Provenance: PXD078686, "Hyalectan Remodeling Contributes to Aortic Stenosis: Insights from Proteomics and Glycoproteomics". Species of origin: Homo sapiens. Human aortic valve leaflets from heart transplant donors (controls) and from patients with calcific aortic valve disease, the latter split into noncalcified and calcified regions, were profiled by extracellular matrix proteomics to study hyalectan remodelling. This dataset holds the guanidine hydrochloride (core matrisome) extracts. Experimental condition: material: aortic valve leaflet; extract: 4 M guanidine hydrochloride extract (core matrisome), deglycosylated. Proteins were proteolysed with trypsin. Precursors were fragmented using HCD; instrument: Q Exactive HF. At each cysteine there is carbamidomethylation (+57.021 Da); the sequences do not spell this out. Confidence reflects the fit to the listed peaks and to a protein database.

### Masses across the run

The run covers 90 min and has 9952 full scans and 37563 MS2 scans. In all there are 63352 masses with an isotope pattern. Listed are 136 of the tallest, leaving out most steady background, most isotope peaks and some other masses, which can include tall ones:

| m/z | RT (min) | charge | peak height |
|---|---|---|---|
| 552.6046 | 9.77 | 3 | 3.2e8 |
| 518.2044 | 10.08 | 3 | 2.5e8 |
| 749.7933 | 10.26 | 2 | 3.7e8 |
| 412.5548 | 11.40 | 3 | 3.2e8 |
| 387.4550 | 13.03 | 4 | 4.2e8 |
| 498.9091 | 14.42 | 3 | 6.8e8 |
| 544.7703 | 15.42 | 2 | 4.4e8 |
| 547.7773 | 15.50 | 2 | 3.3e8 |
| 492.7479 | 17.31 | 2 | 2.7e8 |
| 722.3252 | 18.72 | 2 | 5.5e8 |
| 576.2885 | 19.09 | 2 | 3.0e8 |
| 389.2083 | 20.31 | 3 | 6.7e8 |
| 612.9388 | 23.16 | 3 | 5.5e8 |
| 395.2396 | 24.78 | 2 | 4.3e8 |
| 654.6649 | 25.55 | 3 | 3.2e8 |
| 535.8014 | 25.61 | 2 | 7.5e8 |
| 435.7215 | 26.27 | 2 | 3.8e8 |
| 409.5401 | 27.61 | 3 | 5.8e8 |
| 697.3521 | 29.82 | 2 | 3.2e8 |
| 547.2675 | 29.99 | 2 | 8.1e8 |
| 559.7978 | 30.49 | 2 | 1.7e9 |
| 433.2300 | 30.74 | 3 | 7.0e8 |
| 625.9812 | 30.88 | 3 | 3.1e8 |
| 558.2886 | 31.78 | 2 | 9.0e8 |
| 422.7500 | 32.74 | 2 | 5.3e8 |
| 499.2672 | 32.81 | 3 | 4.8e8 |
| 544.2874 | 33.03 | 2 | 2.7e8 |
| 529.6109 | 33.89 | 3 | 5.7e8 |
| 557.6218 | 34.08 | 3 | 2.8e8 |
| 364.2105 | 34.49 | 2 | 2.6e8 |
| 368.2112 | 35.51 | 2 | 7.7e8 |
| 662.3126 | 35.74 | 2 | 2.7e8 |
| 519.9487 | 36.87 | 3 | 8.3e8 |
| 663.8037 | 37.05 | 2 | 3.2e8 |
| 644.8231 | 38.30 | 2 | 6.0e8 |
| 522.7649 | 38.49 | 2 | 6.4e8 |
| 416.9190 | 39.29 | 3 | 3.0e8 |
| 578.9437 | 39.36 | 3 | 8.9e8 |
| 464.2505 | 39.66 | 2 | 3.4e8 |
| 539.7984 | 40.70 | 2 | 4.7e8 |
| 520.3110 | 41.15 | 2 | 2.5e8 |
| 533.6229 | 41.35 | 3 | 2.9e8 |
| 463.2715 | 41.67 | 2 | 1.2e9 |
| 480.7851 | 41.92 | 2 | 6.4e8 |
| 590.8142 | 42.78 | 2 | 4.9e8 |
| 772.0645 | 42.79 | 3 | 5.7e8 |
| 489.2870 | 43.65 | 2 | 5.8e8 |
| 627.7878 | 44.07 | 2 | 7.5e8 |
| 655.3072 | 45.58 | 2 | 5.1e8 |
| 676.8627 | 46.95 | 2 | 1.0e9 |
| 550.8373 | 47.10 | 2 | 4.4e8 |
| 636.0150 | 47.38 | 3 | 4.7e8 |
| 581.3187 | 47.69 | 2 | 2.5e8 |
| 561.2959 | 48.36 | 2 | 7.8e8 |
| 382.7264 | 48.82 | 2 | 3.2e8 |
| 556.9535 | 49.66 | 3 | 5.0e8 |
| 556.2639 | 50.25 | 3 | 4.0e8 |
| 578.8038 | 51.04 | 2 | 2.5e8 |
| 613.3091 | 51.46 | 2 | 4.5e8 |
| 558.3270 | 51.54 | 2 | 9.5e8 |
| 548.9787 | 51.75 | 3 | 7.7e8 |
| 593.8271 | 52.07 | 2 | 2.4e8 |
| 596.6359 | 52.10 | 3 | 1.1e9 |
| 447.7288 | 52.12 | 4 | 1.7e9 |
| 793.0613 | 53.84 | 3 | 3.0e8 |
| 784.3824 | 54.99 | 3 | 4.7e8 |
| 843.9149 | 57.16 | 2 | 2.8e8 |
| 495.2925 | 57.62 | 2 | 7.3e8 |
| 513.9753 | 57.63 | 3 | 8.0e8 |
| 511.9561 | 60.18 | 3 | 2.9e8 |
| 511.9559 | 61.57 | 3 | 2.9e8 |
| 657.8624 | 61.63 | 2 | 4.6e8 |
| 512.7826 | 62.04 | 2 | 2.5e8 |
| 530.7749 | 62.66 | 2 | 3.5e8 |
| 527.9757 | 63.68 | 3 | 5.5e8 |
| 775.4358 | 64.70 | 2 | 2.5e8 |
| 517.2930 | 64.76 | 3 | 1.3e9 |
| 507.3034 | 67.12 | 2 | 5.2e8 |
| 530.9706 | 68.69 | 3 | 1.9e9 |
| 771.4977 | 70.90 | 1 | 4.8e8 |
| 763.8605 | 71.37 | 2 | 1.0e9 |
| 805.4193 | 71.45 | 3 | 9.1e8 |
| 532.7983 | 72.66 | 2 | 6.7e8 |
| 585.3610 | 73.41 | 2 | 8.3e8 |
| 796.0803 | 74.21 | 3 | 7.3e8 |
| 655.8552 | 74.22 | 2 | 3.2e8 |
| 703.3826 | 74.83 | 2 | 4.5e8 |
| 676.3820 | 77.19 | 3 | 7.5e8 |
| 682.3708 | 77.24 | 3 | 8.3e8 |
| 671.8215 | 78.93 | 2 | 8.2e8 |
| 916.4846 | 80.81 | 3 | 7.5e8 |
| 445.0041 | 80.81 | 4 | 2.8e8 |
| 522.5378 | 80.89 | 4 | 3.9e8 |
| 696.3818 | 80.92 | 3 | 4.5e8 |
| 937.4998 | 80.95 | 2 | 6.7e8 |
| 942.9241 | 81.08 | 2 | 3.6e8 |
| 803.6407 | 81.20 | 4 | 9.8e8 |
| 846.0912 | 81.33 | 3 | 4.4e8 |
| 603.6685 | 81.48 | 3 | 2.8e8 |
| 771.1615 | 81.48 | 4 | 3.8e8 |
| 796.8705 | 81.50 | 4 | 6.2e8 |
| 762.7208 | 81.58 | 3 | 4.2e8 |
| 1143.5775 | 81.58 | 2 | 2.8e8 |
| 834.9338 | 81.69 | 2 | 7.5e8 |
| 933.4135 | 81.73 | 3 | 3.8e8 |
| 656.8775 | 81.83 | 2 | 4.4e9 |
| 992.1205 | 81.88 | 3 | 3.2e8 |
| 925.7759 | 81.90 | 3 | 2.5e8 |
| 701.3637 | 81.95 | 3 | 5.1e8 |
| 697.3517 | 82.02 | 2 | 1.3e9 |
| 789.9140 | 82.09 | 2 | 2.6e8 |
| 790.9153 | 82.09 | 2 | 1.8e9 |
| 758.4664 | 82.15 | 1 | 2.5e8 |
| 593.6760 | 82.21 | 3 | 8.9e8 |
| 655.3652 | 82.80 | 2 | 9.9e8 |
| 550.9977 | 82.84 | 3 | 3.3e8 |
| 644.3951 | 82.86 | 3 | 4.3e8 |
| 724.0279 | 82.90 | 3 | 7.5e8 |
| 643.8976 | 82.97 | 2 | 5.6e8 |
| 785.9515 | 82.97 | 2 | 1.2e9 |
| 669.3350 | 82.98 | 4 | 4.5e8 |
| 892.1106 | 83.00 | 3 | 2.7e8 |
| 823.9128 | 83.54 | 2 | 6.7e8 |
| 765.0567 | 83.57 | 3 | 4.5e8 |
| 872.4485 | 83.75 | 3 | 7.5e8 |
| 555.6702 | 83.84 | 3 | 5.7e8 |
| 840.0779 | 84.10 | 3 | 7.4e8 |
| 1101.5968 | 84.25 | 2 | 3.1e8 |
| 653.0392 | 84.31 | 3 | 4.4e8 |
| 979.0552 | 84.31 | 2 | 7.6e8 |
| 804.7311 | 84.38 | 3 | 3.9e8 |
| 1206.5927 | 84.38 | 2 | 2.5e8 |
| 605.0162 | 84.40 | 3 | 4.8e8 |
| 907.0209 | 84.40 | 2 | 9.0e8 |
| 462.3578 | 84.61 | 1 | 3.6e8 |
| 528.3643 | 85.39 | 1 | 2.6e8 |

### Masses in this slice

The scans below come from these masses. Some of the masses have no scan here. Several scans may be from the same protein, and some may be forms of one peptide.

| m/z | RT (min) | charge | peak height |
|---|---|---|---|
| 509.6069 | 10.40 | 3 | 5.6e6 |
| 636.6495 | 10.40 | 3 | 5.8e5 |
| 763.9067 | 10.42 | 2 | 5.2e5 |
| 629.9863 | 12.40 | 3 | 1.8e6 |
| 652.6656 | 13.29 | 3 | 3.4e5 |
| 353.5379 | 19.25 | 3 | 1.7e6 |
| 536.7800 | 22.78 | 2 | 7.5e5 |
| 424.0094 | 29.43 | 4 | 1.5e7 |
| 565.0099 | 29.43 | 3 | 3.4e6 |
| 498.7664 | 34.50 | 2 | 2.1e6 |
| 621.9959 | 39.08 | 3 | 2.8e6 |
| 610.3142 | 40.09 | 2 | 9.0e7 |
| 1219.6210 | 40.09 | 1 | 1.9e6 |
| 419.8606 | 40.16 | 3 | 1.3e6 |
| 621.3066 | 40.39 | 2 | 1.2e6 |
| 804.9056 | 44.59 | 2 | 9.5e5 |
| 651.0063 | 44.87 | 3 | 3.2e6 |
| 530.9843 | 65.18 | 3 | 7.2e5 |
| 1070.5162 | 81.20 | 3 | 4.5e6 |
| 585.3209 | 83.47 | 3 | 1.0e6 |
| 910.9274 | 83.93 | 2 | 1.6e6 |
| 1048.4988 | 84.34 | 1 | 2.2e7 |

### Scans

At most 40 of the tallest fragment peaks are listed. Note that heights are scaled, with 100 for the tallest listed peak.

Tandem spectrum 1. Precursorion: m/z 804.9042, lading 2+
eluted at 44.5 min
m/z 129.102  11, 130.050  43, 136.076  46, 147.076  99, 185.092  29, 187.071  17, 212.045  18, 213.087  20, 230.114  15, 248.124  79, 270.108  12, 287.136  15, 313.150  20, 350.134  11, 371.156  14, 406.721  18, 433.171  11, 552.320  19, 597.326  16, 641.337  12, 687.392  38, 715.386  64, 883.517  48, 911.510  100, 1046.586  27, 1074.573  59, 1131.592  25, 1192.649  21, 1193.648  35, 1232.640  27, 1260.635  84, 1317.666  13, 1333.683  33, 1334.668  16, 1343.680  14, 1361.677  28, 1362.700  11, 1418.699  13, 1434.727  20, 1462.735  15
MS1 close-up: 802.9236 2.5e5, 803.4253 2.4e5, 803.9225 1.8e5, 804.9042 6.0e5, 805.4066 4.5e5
Best match: RPALNYPVYGETTQ
How sure: very high, 99%
Also possible: none close
From: Proteoglycan 4 (PRG4, Q92954)
Identified fragments:
m/z 129.102  11 = ?, 130.050  43 = y1-NH3, 136.076  46 = Imm-Y, 147.076  99 = y1, 185.092  29 = ?, 187.071  17 = GE internal, 212.045  18 = ?, 213.087  20 = ?, 230.114  15 = y2-H2O, 248.124  79 = y2, 270.108  12 = ?, 287.136  15 = ?, 313.150  20 = ?, 350.134  11 = YGE internal, 371.156  14 = ?, 406.721  18 = b7++, 433.171  11 = ?, 552.320  19 = b5, 597.326  16 = ?, 641.337  12 = ?, 687.392  38 = a6, 715.386  64 = b6, 883.517  48 = a8, 911.510  100 = b8, 1046.586  27 = ?, 1074.573  59 = b9, 1131.592  25 = b10, 1192.649  21 = ?, 1193.648  35 = ?, 1232.640  27 = a11, 1260.635  84 = b11, 1317.666  13 = ?, 1333.683  33 = a12, 1334.668  16 = ?, 1343.680  14 = b12-H2O, 1361.677  28 = b12, 1362.700  11 = ?, 1418.699  13 = ?, 1434.727  20 = a13, 1462.735  15 = b13

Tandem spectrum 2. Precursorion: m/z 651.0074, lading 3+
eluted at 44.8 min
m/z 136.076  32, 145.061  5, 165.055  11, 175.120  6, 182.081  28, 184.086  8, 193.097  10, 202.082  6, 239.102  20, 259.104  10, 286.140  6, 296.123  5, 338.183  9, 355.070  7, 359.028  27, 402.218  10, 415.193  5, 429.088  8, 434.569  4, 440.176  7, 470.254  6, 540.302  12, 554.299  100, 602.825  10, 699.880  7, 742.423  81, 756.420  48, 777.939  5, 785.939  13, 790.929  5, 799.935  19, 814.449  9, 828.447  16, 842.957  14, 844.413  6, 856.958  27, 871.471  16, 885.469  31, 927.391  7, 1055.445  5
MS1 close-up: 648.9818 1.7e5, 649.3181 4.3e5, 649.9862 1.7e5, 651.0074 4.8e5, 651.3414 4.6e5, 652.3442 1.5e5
Best match: REEAPSLRPAPPPISGGGY
How sure: very high, 99%
Also possible: none close
From: Fibrinogen beta chain (FGB, P02675)
Identified fragments:
m/z 136.076  32 = Imm-Y, 145.061  5 = SG internal, 165.055  11 = ?, 175.120  6 = ?, 182.081  28 = y1, 184.086  8 = ?, 193.097  10 = ?, 202.082  6 = SGG internal, 239.102  20 = y2, 259.104  10 = SGGG internal, 286.140  6 = ?, 296.123  5 = y3, 338.183  9 = ?, 355.070  7 = ?, 359.028  27 = ?, 402.218  10 = ?, 415.193  5 = b3, 429.088  8 = ?, 434.569  4 = ?, 440.176  7 = y5, 470.254  6 = b8++, 540.302  12 = ?, 554.299  100 = b10++, 602.825  10 = b11++, 699.880  7 = b13++, 742.423  81 = ?, 756.420  48 = b14++, 777.939  5 = ?, 785.939  13 = ?, 790.929  5 = b15-H2O++, 799.935  19 = b15++, 814.449  9 = ?, 828.447  16 = b16++, 842.957  14 = ?, 844.413  6 = y9, 856.958  27 = b17++, 871.471  16 = ?, 885.469  31 = b18++, 927.391  7 = ?, 1055.445  5 = ?

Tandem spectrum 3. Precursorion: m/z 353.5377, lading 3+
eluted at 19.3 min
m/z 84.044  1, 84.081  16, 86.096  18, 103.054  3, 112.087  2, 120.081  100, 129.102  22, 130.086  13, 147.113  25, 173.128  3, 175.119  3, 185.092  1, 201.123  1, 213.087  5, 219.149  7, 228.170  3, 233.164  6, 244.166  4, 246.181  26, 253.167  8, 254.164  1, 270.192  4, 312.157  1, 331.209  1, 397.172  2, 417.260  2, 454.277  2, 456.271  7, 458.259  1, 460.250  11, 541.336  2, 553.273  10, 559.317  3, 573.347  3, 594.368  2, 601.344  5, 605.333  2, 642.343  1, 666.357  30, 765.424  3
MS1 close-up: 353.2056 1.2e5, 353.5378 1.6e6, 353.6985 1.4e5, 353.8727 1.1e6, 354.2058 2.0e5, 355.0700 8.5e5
Best match: FLRPSPN[Deamidated]VK
How sure: very high, 98%
Also possible: none close
From: Target of Nesh-SH3 (ABI3BP, Q7Z7G0)
Identified fragments:
m/z 84.044  1 = ?, 84.081  16 = Imm-K-NH3, 86.096  18 = Imm-L/I, 103.054  3 = ?, 112.087  2 = Imm-R-NH3, 120.081  100 = Imm-F, 129.102  22 = y1-H2O, 130.086  13 = y1-NH3, 147.113  25 = y1, 173.128  3 = ?, 175.119  3 = ?, 185.092  1 = PS internal, 201.123  1 = ?, 213.087  5 = PN[Deamidated] internal, 219.149  7 = ?, 228.170  3 = y2-H2O, 233.164  6 = a2, 244.166  4 = ?, 246.181  26 = y2, 253.167  8 = ?, 254.164  1 = ?, 270.192  4 = LR internal, 312.157  1 = PN[Deamidated]V internal, 331.209  1 = ?, 397.172  2 = PSPN[Deamidated] internal, 417.260  2 = b3, 454.277  2 = LRPS internal, 456.271  7 = y8++, 458.259  1 = y4, 460.250  11 = ?, 541.336  2 = ?, 553.273  10 = ?, 559.317  3 = ?, 573.347  3 = a5, 594.368  2 = ?, 601.344  5 = b5, 605.333  2 = ?, 642.343  1 = y6, 666.357  30 = ?, 765.424  3 = ?

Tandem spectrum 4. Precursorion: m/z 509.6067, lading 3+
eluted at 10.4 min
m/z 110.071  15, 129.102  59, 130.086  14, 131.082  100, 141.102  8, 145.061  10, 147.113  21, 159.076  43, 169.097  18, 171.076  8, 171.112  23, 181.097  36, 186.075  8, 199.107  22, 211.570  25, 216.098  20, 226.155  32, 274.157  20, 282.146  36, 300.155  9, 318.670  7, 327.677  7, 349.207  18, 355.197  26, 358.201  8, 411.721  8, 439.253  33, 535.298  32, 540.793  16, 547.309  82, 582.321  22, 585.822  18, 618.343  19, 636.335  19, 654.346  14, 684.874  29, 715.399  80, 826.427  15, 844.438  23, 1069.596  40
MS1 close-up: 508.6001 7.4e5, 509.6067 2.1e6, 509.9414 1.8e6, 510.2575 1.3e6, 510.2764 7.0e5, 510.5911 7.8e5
Best match: SAPTTPKEPAPTTTK
How sure: very high, 99%
Also possible: none close
From: Proteoglycan 4 (PRG4, Q92954)
Identified fragments:
m/z 110.071  15 = ?, 129.102  59 = y1-H2O, 130.086  14 = y1-NH3, 131.082  100 = a2, 141.102  8 = AP-CO internal, 145.061  10 = ?, 147.113  21 = y1, 159.076  43 = b2, 169.097  18 = AP internal, 171.076  8 = ?, 171.112  23 = PT-CO internal, 181.097  36 = PT-H2O internal, 186.075  8 = ?, 199.107  22 = PT internal, 211.570  25 = ?, 216.098  20 = ?, 226.155  32 = PK internal, 274.157  20 = y5++, 282.146  36 = PTT-H2O internal, 300.155  9 = PTT internal, 318.670  7 = ?, 327.677  7 = ?, 349.207  18 = y3, 355.197  26 = PKE internal, 358.201  8 = y7++, 411.721  8 = ?, 439.253  33 = ?, 535.298  32 = y10++, 540.793  16 = ?, 547.309  82 = y5, 582.321  22 = ?, 585.822  18 = y11++, 618.343  19 = y6, 636.335  19 = y12++, 654.346  14 = PTTPKE internal, 684.874  29 = y13++, 715.399  80 = y7, 826.427  15 = y8-H2O, 844.438  23 = y8, 1069.596  40 = y10

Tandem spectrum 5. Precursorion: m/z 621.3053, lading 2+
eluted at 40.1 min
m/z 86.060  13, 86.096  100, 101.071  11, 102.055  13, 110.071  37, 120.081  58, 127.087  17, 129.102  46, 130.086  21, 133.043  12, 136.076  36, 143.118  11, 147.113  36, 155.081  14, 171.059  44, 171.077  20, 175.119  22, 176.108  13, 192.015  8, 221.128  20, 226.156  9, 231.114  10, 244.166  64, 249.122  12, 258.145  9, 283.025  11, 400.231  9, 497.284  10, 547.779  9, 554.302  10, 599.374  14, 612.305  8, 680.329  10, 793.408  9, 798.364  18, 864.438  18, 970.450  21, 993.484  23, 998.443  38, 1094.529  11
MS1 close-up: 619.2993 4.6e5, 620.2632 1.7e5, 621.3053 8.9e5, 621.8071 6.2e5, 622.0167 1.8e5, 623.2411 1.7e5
Best match: FTEAIVDAEPK with a sodium ion in place of a proton (+21.982 Da); the site is not settled
How sure: high, 90%
Also possible: none close
From: Target of Nesh-SH3 (ABI3BP, Q7Z7G0)
Identified fragments:
m/z 86.060  13 = ?, 86.096  100 = Imm-L/I, 101.071  11 = ?, 102.055  13 = Imm-E, 110.071  37 = ?, 120.081  58 = Imm-F, 127.087  17 = ?, 129.102  46 = y1-H2O, 130.086  21 = y1-NH3, 133.043  12 = ?, 136.076  36 = ?, 143.118  11 = ?, 147.113  36 = y1, 155.081  14 = ?, 171.059  44 = ?, 171.077  20 = ?, 175.119  22 = ?, 176.108  13 = ?, 192.015  8 = ?, 221.128  20 = a2, 226.156  9 = y2-H2O, 231.114  10 = b2-H2O, 244.166  64 = y2, 249.122  12 = b2, 258.145  9 = ?, 283.025  11 = ?, 400.231  9 = ?, 497.284  10 = ?, 547.779  9 = y10++, 554.302  10 = ?, 599.374  14 = ?, 612.305  8 = precursor-H2O++, 680.329  10 = y6, 793.408  9 = y7, 798.364  18 = b7, 864.438  18 = y8, 970.450  21 = a9, 993.484  23 = y9, 998.443  38 = b9, 1094.529  11 = y10

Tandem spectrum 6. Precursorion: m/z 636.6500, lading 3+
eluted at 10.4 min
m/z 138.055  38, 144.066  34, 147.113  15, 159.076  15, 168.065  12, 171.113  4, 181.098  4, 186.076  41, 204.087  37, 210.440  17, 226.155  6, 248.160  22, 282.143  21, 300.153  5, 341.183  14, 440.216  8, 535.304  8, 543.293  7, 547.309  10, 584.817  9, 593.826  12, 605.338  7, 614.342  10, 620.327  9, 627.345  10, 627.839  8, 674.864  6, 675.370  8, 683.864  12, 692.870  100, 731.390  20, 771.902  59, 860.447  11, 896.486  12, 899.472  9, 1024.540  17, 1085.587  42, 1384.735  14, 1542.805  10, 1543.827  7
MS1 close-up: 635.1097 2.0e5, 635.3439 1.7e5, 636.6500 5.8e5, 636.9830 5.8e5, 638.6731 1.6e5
Best match: SAPTTPKEPSPTTTK with O-linked sugar of composition HexNAc1Hex1 (+365.132 Da); the site is not settled
How sure: high, 90%
Also possible: none close
From: Proteoglycan 4 (PRG4, Q92954)
Identified fragments:
m/z 138.055  38 = HexNAc fragment, 144.066  34 = HexNAc fragment, 147.113  15 = y1, 159.076  15 = b2, 168.065  12 = HexNAc-2H2O, 171.113  4 = ?, 181.098  4 = ?, 186.076  41 = HexNAc-H2O, 204.087  37 = HexNAc, 210.440  17 = ?, 226.155  6 = PK internal, 248.160  22 = y2, 282.143  21 = PSP internal, 300.153  5 = PTT internal, 341.183  14 = ?, 440.216  8 = b5-H2O, 535.304  8 = ?, 543.293  7 = y10++, 547.309  10 = y5, 584.817  9 = y11-H2O++, 593.826  12 = y11++, 605.338  7 = ?, 614.342  10 = ?, 620.327  9 = ?, 627.345  10 = ?, 627.839  8 = ?, 674.864  6 = ?, 675.370  8 = ?, 683.864  12 = y13-H2O++, 692.870  100 = y13++, 731.390  20 = y7, 771.902  59 = Y0++, 860.447  11 = ?, 896.486  12 = ?, 899.472  9 = ?, 1024.540  17 = ?, 1085.587  42 = y10, 1384.735  14 = y13, 1542.805  10 = Y0, 1543.827  7 = ?

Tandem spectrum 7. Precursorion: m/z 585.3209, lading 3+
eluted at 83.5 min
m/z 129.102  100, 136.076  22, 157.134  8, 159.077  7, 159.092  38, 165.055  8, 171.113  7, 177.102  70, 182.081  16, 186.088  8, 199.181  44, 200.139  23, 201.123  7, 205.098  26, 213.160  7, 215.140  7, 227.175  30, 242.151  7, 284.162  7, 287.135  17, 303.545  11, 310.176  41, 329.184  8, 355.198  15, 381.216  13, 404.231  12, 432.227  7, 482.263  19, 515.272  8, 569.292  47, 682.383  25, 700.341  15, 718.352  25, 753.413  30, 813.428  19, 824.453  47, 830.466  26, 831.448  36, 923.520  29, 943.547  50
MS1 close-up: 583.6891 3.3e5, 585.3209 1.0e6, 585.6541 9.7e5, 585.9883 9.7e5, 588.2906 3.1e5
Best match: GFGGLTGQIVAALSTAKY
How sure: very high, 99%
Also possible: none close
From: Proteoglycan 4 (PRG4, Q92954)
Identified fragments:
m/z 129.102  100 = ?, 136.076  22 = Imm-Y, 157.134  8 = ?, 159.077  7 = TG internal, 159.092  38 = ?, 165.055  8 = ?, 171.113  7 = GL internal, 177.102  70 = a2, 182.081  16 = y1, 186.088  8 = GQ internal, 199.181  44 = ?, 200.139  23 = AK internal, 201.123  7 = LS internal, 205.098  26 = b2, 213.160  7 = IV internal, 215.140  7 = LT internal, 227.175  30 = ?, 242.151  7 = QI internal, 284.162  7 = ?, 287.135  17 = TGQ internal, 303.545  11 = ?, 310.176  41 = y2, 329.184  8 = GGLT internal, 355.198  15 = ?, 381.216  13 = y3, 404.231  12 = a5, 432.227  7 = b5, 482.263  19 = y4, 515.272  8 = ?, 569.292  47 = y5, 682.383  25 = y6, 700.341  15 = b8-H2O, 718.352  25 = b8, 753.413  30 = y7, 813.428  19 = b9-H2O, 824.453  47 = y8, 830.466  26 = ?, 831.448  36 = b9, 923.520  29 = y9, 943.547  50 = ?

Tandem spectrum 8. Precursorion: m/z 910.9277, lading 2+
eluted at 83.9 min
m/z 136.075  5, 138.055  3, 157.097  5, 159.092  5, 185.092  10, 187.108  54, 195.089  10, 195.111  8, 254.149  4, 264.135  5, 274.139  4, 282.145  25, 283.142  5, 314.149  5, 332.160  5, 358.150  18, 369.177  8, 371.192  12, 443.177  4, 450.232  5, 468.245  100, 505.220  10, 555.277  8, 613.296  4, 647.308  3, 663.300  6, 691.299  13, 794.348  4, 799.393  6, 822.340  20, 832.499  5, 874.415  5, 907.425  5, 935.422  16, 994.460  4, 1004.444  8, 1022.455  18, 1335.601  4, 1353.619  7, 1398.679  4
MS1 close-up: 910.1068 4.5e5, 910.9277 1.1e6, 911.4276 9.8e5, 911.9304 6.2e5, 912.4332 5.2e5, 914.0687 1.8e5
Best match: GHYFWMLSPFSPPSPA
How sure: very high, 99%
Also possible: none close
From: Proteoglycan 4 (PRG4, Q92954)
Identified fragments:
m/z 136.075  5 = Imm-Y, 138.055  3 = ?, 157.097  5 = SP-CO internal, 159.092  5 = Imm-W, 185.092  10 = SP internal, 187.108  54 = y2, 195.089  10 = b2, 195.111  8 = ?, 254.149  4 = ?, 264.135  5 = SPP-H2O internal, 274.139  4 = y3, 282.145  25 = SPP internal, 283.142  5 = ?, 314.149  5 = SPF-H2O internal, 332.160  5 = SPF internal, 358.150  18 = b3, 369.177  8 = SPPS internal, 371.192  12 = y4, 443.177  4 = ?, 450.232  5 = y5-H2O, 468.245  100 = y5, 505.220  10 = b4, 555.277  8 = y6, 613.296  4 = PFSPPS internal, 647.308  3 = ?, 663.300  6 = a5, 691.299  13 = b5, 794.348  4 = a6, 799.393  6 = y8, 822.340  20 = b6, 832.499  5 = ?, 874.415  5 = ?, 907.425  5 = a7, 935.422  16 = b7, 994.460  4 = a8, 1004.444  8 = b8-H2O, 1022.455  18 = b8, 1335.601  4 = b11-H2O, 1353.619  7 = b11, 1398.679  4 = ?

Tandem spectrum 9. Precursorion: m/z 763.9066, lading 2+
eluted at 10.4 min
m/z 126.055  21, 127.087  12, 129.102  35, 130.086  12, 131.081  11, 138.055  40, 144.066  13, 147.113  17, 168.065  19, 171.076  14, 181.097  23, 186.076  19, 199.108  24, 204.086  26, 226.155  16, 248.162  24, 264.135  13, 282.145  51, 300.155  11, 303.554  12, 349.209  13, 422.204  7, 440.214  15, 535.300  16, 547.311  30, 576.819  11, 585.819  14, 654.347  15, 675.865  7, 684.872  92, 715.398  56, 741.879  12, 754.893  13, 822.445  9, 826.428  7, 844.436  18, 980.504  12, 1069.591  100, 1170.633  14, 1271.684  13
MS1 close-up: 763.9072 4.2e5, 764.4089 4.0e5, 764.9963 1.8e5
The same neutral mass as scan 4, in a different charge state and at about the same time. Shared peaks include scan 4's y3, y5, y7, y8, y10, y10++, y11++ and y13++.
Best match: SAPTTPKEPAPTTTK
How sure: very high, 99%
Also possible: none close
From: Proteoglycan 4 (PRG4, Q92954)
Identified fragments:
m/z 126.055  21 = ?, 127.087  12 = ?, 129.102  35 = y1-H2O, 130.086  12 = y1-NH3, 131.081  11 = a2, 138.055  40 = ?, 144.066  13 = ?, 147.113  17 = y1, 168.065  19 = ?, 171.076  14 = ?, 181.097  23 = PT-H2O internal, 186.076  19 = ?, 199.108  24 = PT internal, 204.086  26 = ?, 226.155  16 = PK internal, 248.162  24 = y2, 264.135  13 = ?, 282.145  51 = PTT-H2O internal, 300.155  11 = PTT internal, 303.554  12 = ?, 349.209  13 = y3, 422.204  7 = ?, 440.214  15 = b5-H2O, 535.300  16 = y10++, 547.311  30 = y5, 576.819  11 = y11-H2O++, 585.819  14 = y11++, 654.347  15 = PTTPKE internal, 675.865  7 = y13-H2O++, 684.872  92 = y13++, 715.398  56 = y7, 741.879  12 = ?, 754.893  13 = precursor-H2O++, 822.445  9 = ?, 826.428  7 = y8-H2O, 844.436  18 = y8, 980.504  12 = b10, 1069.591  100 = y10, 1170.633  14 = y11, 1271.684  13 = y12

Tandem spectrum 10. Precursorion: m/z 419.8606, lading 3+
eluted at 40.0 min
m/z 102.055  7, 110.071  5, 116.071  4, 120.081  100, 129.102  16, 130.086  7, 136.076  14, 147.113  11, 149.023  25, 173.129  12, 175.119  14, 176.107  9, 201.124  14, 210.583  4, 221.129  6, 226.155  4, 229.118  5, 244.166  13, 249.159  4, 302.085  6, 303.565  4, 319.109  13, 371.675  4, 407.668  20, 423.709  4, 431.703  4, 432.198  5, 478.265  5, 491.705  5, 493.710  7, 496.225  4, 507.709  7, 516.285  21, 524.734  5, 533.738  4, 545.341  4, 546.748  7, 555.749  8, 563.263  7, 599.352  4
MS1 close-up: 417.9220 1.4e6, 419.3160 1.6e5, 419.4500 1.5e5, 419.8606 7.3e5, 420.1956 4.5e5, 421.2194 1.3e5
Best match: FTEAIVDAEPK with a calcium ion in place of two protons (+37.947 Da); the site is not settled
How sure: low, 40%
Also possible: none close
From: Target of Nesh-SH3 (ABI3BP, Q7Z7G0), if the peptide is right
Identified fragments:
m/z 102.055  7 = Imm-E, 110.071  5 = ?, 116.071  4 = ?, 120.081  100 = Imm-F, 129.102  16 = y1-H2O, 130.086  7 = y1-NH3, 136.076  14 = ?, 147.113  11 = y1, 149.023  25 = ?, 173.129  12 = ?, 175.119  14 = ?, 176.107  9 = ?, 201.124  14 = ?, 210.583  4 = ?, 221.129  6 = a2, 226.155  4 = y2-H2O, 229.118  5 = ?, 244.166  13 = y2, 249.159  4 = ?, 302.085  6 = ?, 303.565  4 = ?, 319.109  13 = ?, 371.675  4 = ?, 407.668  20 = ?, 423.709  4 = ?, 431.703  4 = y8-H2O++, 432.198  5 = y8-NH3++, 478.265  5 = ?, 491.705  5 = ?, 493.710  7 = ?, 496.225  4 = y9-H2O++, 507.709  7 = ?, 516.285  21 = ?, 524.734  5 = ?, 533.738  4 = ?, 545.341  4 = ?, 546.748  7 = y10-H2O++, 555.749  8 = y10++, 563.263  7 = ?, 599.352  4 = ?

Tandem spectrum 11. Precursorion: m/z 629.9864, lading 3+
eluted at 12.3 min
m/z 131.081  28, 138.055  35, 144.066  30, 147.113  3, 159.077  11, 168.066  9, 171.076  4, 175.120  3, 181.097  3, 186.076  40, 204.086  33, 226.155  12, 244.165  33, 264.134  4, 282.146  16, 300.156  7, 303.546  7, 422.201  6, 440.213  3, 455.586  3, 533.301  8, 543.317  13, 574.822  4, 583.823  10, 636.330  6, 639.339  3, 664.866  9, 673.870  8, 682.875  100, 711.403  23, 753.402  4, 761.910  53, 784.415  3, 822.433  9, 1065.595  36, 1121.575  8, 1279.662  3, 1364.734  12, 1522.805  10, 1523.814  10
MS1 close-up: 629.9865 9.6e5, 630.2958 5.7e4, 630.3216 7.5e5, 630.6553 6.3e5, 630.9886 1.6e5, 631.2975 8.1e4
Best match: SAPTTPKEPAPTTPK with O-linked sugar of composition HexNAc1Hex1 (+365.132 Da) (unlocalised)
How sure: high, 90%
Also possible: none close
From: Proteoglycan 4 (PRG4, Q92954)
Identified fragments:
m/z 131.081  28 = a2, 138.055  35 = HexNAc fragment, 144.066  30 = HexNAc fragment, 147.113  3 = y1, 159.077  11 = b2, 168.066  9 = HexNAc-2H2O, 171.076  4 = ?, 175.120  3 = ?, 181.097  3 = ?, 186.076  40 = HexNAc-H2O, 204.086  33 = HexNAc, 226.155  12 = y2-H2O, 244.165  33 = y2, 264.134  4 = ?, 282.146  16 = PTT-H2O internal, 300.156  7 = PTT internal, 303.546  7 = ?, 422.201  6 = ?, 440.213  3 = b5-H2O, 455.586  3 = y13+++, 533.301  8 = y10++, 543.317  13 = y5, 574.822  4 = y11-H2O++, 583.823  10 = y11++, 636.330  6 = ?, 639.339  3 = ?, 664.866  9 = ?, 673.870  8 = y13-H2O++, 682.875  100 = y13++, 711.403  23 = y7, 753.402  4 = ?, 761.910  53 = Y0++, 784.415  3 = ?, 822.433  9 = y8-H2O, 1065.595  36 = y10, 1121.575  8 = ?, 1279.662  3 = b13, 1364.734  12 = y13, 1522.805  10 = Y0, 1523.814  10 = Y0 13C

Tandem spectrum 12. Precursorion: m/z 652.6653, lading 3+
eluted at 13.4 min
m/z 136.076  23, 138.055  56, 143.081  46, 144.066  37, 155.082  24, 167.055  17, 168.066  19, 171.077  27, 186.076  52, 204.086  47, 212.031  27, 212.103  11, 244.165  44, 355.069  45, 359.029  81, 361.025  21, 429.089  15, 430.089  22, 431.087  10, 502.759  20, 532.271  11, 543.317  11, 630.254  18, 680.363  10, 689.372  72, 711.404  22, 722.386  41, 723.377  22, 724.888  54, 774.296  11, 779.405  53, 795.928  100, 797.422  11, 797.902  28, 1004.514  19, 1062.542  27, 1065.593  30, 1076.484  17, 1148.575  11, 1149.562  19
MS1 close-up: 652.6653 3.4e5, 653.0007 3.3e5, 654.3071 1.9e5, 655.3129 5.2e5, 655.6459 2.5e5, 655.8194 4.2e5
Best match: AAAPNTPKEPAPTTPK, carrying O-linked sugar of composition HexNAc1Hex1 (+365.132 Da) at an undetermined site
How sure: high, 90%
Also possible: none close
From: Proteoglycan 4 (PRG4, Q92954)
Identified fragments:
m/z 136.076  23 = ?, 138.055  56 = HexNAc fragment, 143.081  46 = b2, 144.066  37 = HexNAc fragment, 155.082  24 = ?, 167.055  17 = ?, 168.066  19 = HexNAc-2H2O, 171.077  27 = ?, 186.076  52 = HexNAc-H2O, 204.086  47 = HexNAc, 212.031  27 = ?, 212.103  11 = PN internal, 244.165  44 = y2, 355.069  45 = ?, 359.029  81 = ?, 361.025  21 = ?, 429.089  15 = ?, 430.089  22 = ?, 431.087  10 = ?, 502.759  20 = ?, 532.271  11 = ?, 543.317  11 = y5, 630.254  18 = ?, 680.363  10 = y13-H2O++, 689.372  72 = y13++, 711.404  22 = y7, 722.386  41 = ?, 723.377  22 = ?, 724.888  54 = y14++, 774.296  11 = ?, 779.405  53 = ?, 795.928  100 = Y0++, 797.422  11 = ?, 797.902  28 = ?, 1004.514  19 = ?, 1062.542  27 = ?, 1065.593  30 = y10, 1076.484  17 = ?, 1148.575  11 = ?, 1149.562  19 = ?

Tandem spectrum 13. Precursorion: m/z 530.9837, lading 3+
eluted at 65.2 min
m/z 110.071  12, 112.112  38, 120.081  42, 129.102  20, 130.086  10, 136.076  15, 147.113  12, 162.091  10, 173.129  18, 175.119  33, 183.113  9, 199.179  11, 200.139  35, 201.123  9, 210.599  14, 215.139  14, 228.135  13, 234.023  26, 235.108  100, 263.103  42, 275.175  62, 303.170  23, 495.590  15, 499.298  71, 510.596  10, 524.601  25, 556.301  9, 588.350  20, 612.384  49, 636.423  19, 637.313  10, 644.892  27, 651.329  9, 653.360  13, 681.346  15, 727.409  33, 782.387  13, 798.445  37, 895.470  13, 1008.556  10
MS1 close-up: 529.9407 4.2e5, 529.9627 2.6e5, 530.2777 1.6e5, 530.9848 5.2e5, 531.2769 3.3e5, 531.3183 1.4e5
Best match: [Delta:H(2)C(2)]-YLIVVRPAPPPSQK
How sure: very low, 35%
Also possible: none close
From: Target of Nesh-SH3 (ABI3BP, Q7Z7G0), if the peptide is right
Identified fragments:
m/z 110.071  12 = ?, 112.112  38 = ?, 120.081  42 = ?, 129.102  20 = y1-H2O, 130.086  10 = y1-NH3, 136.076  15 = Imm-Y, 147.113  12 = y1, 162.091  10 = a1, 173.129  18 = ?, 175.119  33 = ?, 183.113  9 = ?, 199.179  11 = ?, 200.139  35 = ?, 201.123  9 = ?, 210.599  14 = ?, 215.139  14 = ?, 228.135  13 = ?, 234.023  26 = ?, 235.108  100 = ?, 263.103  42 = ?, 275.175  62 = y2, 303.170  23 = b2, 495.590  15 = ?, 499.298  71 = ?, 510.596  10 = ?, 524.601  25 = ?, 556.301  9 = y5, 588.350  20 = y11++, 612.384  49 = ?, 636.423  19 = ?, 637.313  10 = ?, 644.892  27 = y12++, 651.329  9 = ?, 653.360  13 = y6, 681.346  15 = ?, 727.409  33 = ?, 782.387  13 = ?, 798.445  37 = ?, 895.470  13 = ?, 1008.556  10 = ?

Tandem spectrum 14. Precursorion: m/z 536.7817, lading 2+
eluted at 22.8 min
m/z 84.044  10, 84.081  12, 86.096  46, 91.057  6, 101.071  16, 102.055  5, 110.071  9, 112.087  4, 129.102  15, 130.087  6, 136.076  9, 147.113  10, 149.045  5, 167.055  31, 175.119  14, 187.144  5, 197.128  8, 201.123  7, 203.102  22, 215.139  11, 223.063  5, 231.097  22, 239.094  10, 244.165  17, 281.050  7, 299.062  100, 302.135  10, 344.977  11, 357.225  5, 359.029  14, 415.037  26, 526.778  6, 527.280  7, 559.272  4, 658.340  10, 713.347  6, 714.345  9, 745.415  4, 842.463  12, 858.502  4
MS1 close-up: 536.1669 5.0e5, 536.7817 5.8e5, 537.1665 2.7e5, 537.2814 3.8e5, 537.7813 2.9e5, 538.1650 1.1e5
Best match: TEAIVDAEPK
How sure: very high, 99%
Also possible: none close
From: Target of Nesh-SH3 (ABI3BP, Q7Z7G0)
Identified fragments:
m/z 84.044  10 = Imm-E-H2O, 84.081  12 = Imm-K-NH3, 86.096  46 = Imm-L/I, 91.057  6 = ?, 101.071  16 = ?, 102.055  5 = Imm-E, 110.071  9 = ?, 112.087  4 = ?, 129.102  15 = y1-H2O, 130.087  6 = y1-NH3, 136.076  9 = ?, 147.113  10 = y1, 149.045  5 = ?, 167.055  31 = ?, 175.119  14 = ?, 187.144  5 = ?, 197.128  8 = ?, 201.123  7 = ?, 203.102  22 = a2, 215.139  11 = ?, 223.063  5 = ?, 231.097  22 = b2, 239.094  10 = ?, 244.165  17 = y2, 281.050  7 = ?, 299.062  100 = ?, 302.135  10 = b3, 344.977  11 = ?, 357.225  5 = ?, 359.029  14 = ?, 415.037  26 = ?, 526.778  6 = ?, 527.280  7 = ?, 559.272  4 = y5, 658.340  10 = y6, 713.347  6 = ?, 714.345  9 = ?, 745.415  4 = ?, 842.463  12 = y8, 858.502  4 = ?

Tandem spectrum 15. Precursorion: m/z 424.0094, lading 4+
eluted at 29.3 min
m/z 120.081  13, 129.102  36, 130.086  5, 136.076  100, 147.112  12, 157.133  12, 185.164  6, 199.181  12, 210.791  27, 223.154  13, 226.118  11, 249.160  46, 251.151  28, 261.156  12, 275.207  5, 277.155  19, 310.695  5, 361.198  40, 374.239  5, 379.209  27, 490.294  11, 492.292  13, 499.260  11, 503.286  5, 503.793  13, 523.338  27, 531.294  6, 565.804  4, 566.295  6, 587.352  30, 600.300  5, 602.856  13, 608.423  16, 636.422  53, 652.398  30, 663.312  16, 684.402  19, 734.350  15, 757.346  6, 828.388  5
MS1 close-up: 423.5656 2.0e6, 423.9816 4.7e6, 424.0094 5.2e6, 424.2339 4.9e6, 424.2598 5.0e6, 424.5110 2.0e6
Best match: YLIVVRPAPPPSQKK
How sure: very high, 99%
Also possible: none close
From: Target of Nesh-SH3 (ABI3BP, Q7Z7G0)
Identified fragments:
m/z 120.081  13 = ?, 129.102  36 = y1-H2O, 130.086  5 = y1-NH3, 136.076  100 = Imm-Y, 147.112  12 = y1, 157.133  12 = ?, 185.164  6 = ?, 199.181  12 = ?, 210.791  27 = ?, 223.154  13 = ?, 226.118  11 = ?, 249.160  46 = a2, 251.151  28 = ?, 261.156  12 = y7+++, 275.207  5 = y2, 277.155  19 = b2, 310.695  5 = ?, 361.198  40 = ?, 374.239  5 = ?, 379.209  27 = ?, 490.294  11 = y4, 492.292  13 = ?, 499.260  11 = ?, 503.286  5 = ?, 503.793  13 = ?, 523.338  27 = ?, 531.294  6 = ?, 565.804  4 = ?, 566.295  6 = ?, 587.352  30 = y5, 600.300  5 = ?, 602.856  13 = y11++, 608.423  16 = ?, 636.422  53 = ?, 652.398  30 = y12++, 663.312  16 = ?, 684.402  19 = y6, 734.350  15 = ?, 757.346  6 = ?, 828.388  5 = ?

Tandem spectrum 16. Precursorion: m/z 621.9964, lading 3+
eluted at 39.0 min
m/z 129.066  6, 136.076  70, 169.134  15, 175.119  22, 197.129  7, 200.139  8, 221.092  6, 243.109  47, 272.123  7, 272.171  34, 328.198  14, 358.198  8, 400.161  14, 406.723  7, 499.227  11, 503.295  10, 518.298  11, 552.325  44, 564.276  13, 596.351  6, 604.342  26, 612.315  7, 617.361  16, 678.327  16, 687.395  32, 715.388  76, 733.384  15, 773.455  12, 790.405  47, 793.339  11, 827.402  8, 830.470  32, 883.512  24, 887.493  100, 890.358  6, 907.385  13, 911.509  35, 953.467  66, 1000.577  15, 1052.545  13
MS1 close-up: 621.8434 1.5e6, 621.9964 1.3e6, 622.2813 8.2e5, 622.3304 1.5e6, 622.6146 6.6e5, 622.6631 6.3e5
Compared with scan 1, the neutral mass is about 255.17 Da heavier. Recurring here: scan 1's b5, b6, b7++ and b8. Moved by the same mass: scan 1's y2 to 503.295 (y4 here).
Best match: RPALNYPVYGETTQVR
How sure: very high, 99%
Also possible: none close
From: Proteoglycan 4 (PRG4, Q92954)
Identified fragments:
m/z 129.066  6 = ?, 136.076  70 = Imm-Y, 169.134  15 = PV-CO internal, 175.119  22 = y1, 197.129  7 = PV internal, 200.139  8 = ?, 221.092  6 = YG internal, 243.109  47 = ?, 272.123  7 = ?, 272.171  34 = ?, 328.198  14 = ?, 358.198  8 = b6++, 400.161  14 = ?, 406.723  7 = b7++, 499.227  11 = ?, 503.295  10 = y4, 518.298  11 = ?, 552.325  44 = b5, 564.276  13 = ?, 596.351  6 = ?, 604.342  26 = y5, 612.315  7 = ?, 617.361  16 = ?, 678.327  16 = ?, 687.395  32 = a6, 715.388  76 = b6, 733.384  15 = y6, 773.455  12 = ?, 790.405  47 = y7, 793.339  11 = ?, 827.402  8 = ?, 830.470  32 = ?, 883.512  24 = a8, 887.493  100 = ?, 890.358  6 = ?, 907.385  13 = ?, 911.509  35 = b8, 953.467  66 = y8, 1000.577  15 = ?, 1052.545  13 = y9
Probable co-eluting peptide: AGNLGGGVVTIER, charge 2, m/z 621.84; its peaks: b2 129.066, b3 243.109, y5 617.361, y7 773.455, y8 830.470, y9 887.493, y10 1000.577

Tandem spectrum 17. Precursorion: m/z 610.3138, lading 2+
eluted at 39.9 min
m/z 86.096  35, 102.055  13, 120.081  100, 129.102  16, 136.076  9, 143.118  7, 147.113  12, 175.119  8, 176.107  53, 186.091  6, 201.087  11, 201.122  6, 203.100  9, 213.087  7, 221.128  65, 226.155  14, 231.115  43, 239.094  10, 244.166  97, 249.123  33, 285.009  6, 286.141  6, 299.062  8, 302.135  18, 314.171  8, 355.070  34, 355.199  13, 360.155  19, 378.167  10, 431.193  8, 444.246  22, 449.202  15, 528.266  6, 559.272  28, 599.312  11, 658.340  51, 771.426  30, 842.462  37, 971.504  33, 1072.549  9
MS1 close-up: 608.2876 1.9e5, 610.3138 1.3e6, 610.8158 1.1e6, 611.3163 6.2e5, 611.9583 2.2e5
Relative to scan 5, the neutral mass is about 21.98 Da lighter. The peaks in common include scan 5's b2, y1 and y2. Moved by the same mass: that scan's y6 to 658.340, y7 to 771.426, y8 to 842.462, y9 to 971.504, y10 to 1072.549.
Best match: FTEAIVDAEPK
How sure: very high, 99%
Also possible: none close
From: Target of Nesh-SH3 (ABI3BP, Q7Z7G0)
Identified fragments:
m/z 86.096  35 = Imm-L/I, 102.055  13 = Imm-E, 120.081  100 = Imm-F, 129.102  16 = y1-H2O, 136.076  9 = ?, 143.118  7 = ?, 147.113  12 = y1, 175.119  8 = ?, 176.107  53 = ?, 186.091  6 = ?, 201.087  11 = EA internal, 201.122  6 = ?, 203.100  9 = ?, 213.087  7 = ?, 221.128  65 = a2, 226.155  14 = y2-H2O, 231.115  43 = b2-H2O, 239.094  10 = ?, 244.166  97 = y2, 249.123  33 = b2, 285.009  6 = ?, 286.141  6 = VDA internal, 299.062  8 = ?, 302.135  18 = TEA internal, 314.171  8 = EAI internal, 355.070  34 = ?, 355.199  13 = y3-H2O, 360.155  19 = b3-H2O, 378.167  10 = b3, 431.193  8 = b4-H2O, 444.246  22 = y4, 449.202  15 = b4, 528.266  6 = y10-NH3++, 559.272  28 = y5, 599.312  11 = ?, 658.340  51 = y6, 771.426  30 = y7, 842.462  37 = y8, 971.504  33 = y9, 1072.549  9 = y10

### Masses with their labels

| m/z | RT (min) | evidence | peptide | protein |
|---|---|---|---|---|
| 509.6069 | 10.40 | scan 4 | SAPTTPKEPAPTTTK | PRG4 |
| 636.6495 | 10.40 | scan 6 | SAPTTPKEPSPTTTK + O-linked sugar of composition HexNAc1Hex1 (+365.132 Da) (site open) | PRG4 |
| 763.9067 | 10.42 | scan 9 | SAPTTPKEPAPTTTK | PRG4 |
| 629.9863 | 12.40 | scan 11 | SAPTTPKEPAPTTPK and O-linked sugar of composition HexNAc1Hex1 (+365.132 Da), position not fixed by the fragments | PRG4 |
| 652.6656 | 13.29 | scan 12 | AAAPNTPKEPAPTTPK, carrying O-linked sugar of composition HexNAc1Hex1 (+365.132 Da) at an undetermined site | PRG4 |
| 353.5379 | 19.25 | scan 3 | FLRPSPN[Deamidated]VK | ABI3BP |
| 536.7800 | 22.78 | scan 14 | TEAIVDAEPK | ABI3BP |
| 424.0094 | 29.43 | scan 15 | YLIVVRPAPPPSQKK | ABI3BP |
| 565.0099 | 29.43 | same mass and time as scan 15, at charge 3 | YLIVVRPAPPPSQKK | ABI3BP |
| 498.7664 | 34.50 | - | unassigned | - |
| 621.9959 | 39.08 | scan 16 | RPALNYPVYGETTQVR | PRG4 |
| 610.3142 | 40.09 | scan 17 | FTEAIVDAEPK | ABI3BP |
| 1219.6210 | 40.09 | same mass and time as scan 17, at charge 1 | FTEAIVDAEPK | ABI3BP |
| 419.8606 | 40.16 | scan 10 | FTEAIVDAEPK with a calcium ion in place of two protons (+37.947 Da) (unlocalised) (only a guess) | ABI3BP, if the peptide is right |
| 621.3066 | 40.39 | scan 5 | FTEAIVDAEPK and a sodium ion in place of a proton (+21.982 Da), position not fixed by the fragments | ABI3BP |
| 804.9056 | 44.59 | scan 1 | RPALNYPVYGETTQ | PRG4 |
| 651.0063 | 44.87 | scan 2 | REEAPSLRPAPPPISGGGY | FGB |
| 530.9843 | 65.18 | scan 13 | [Delta:H(2)C(2)]-YLIVVRPAPPPSQK (only a guess) | ABI3BP, if the peptide is right |
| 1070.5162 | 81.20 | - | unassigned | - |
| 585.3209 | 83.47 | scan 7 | GFGGLTGQIVAALSTAKY | PRG4 |
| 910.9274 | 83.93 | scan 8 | GHYFWMLSPFSPPSPA | PRG4 |
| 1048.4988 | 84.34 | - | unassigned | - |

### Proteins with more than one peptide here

- Scans 1, 4, 6, 7, 8, 9, 11, 12 and 16: 8 peptides of Proteoglycan 4 (PRG4, Q92954). These scans cover residues 373-387, 427-441, 544-558, 671-686, 1167-1182, 1235-1252 and 1285-1300 of its 1404 residues.
- Scans 3, 5, 14, 15 and 17: 4 peptides of Target of Nesh-SH3 (ABI3BP, Q7Z7G0). These scans cover residues 47-55 and 81-106 of its 1068 residues. Scans 10 and 13 may belong here too.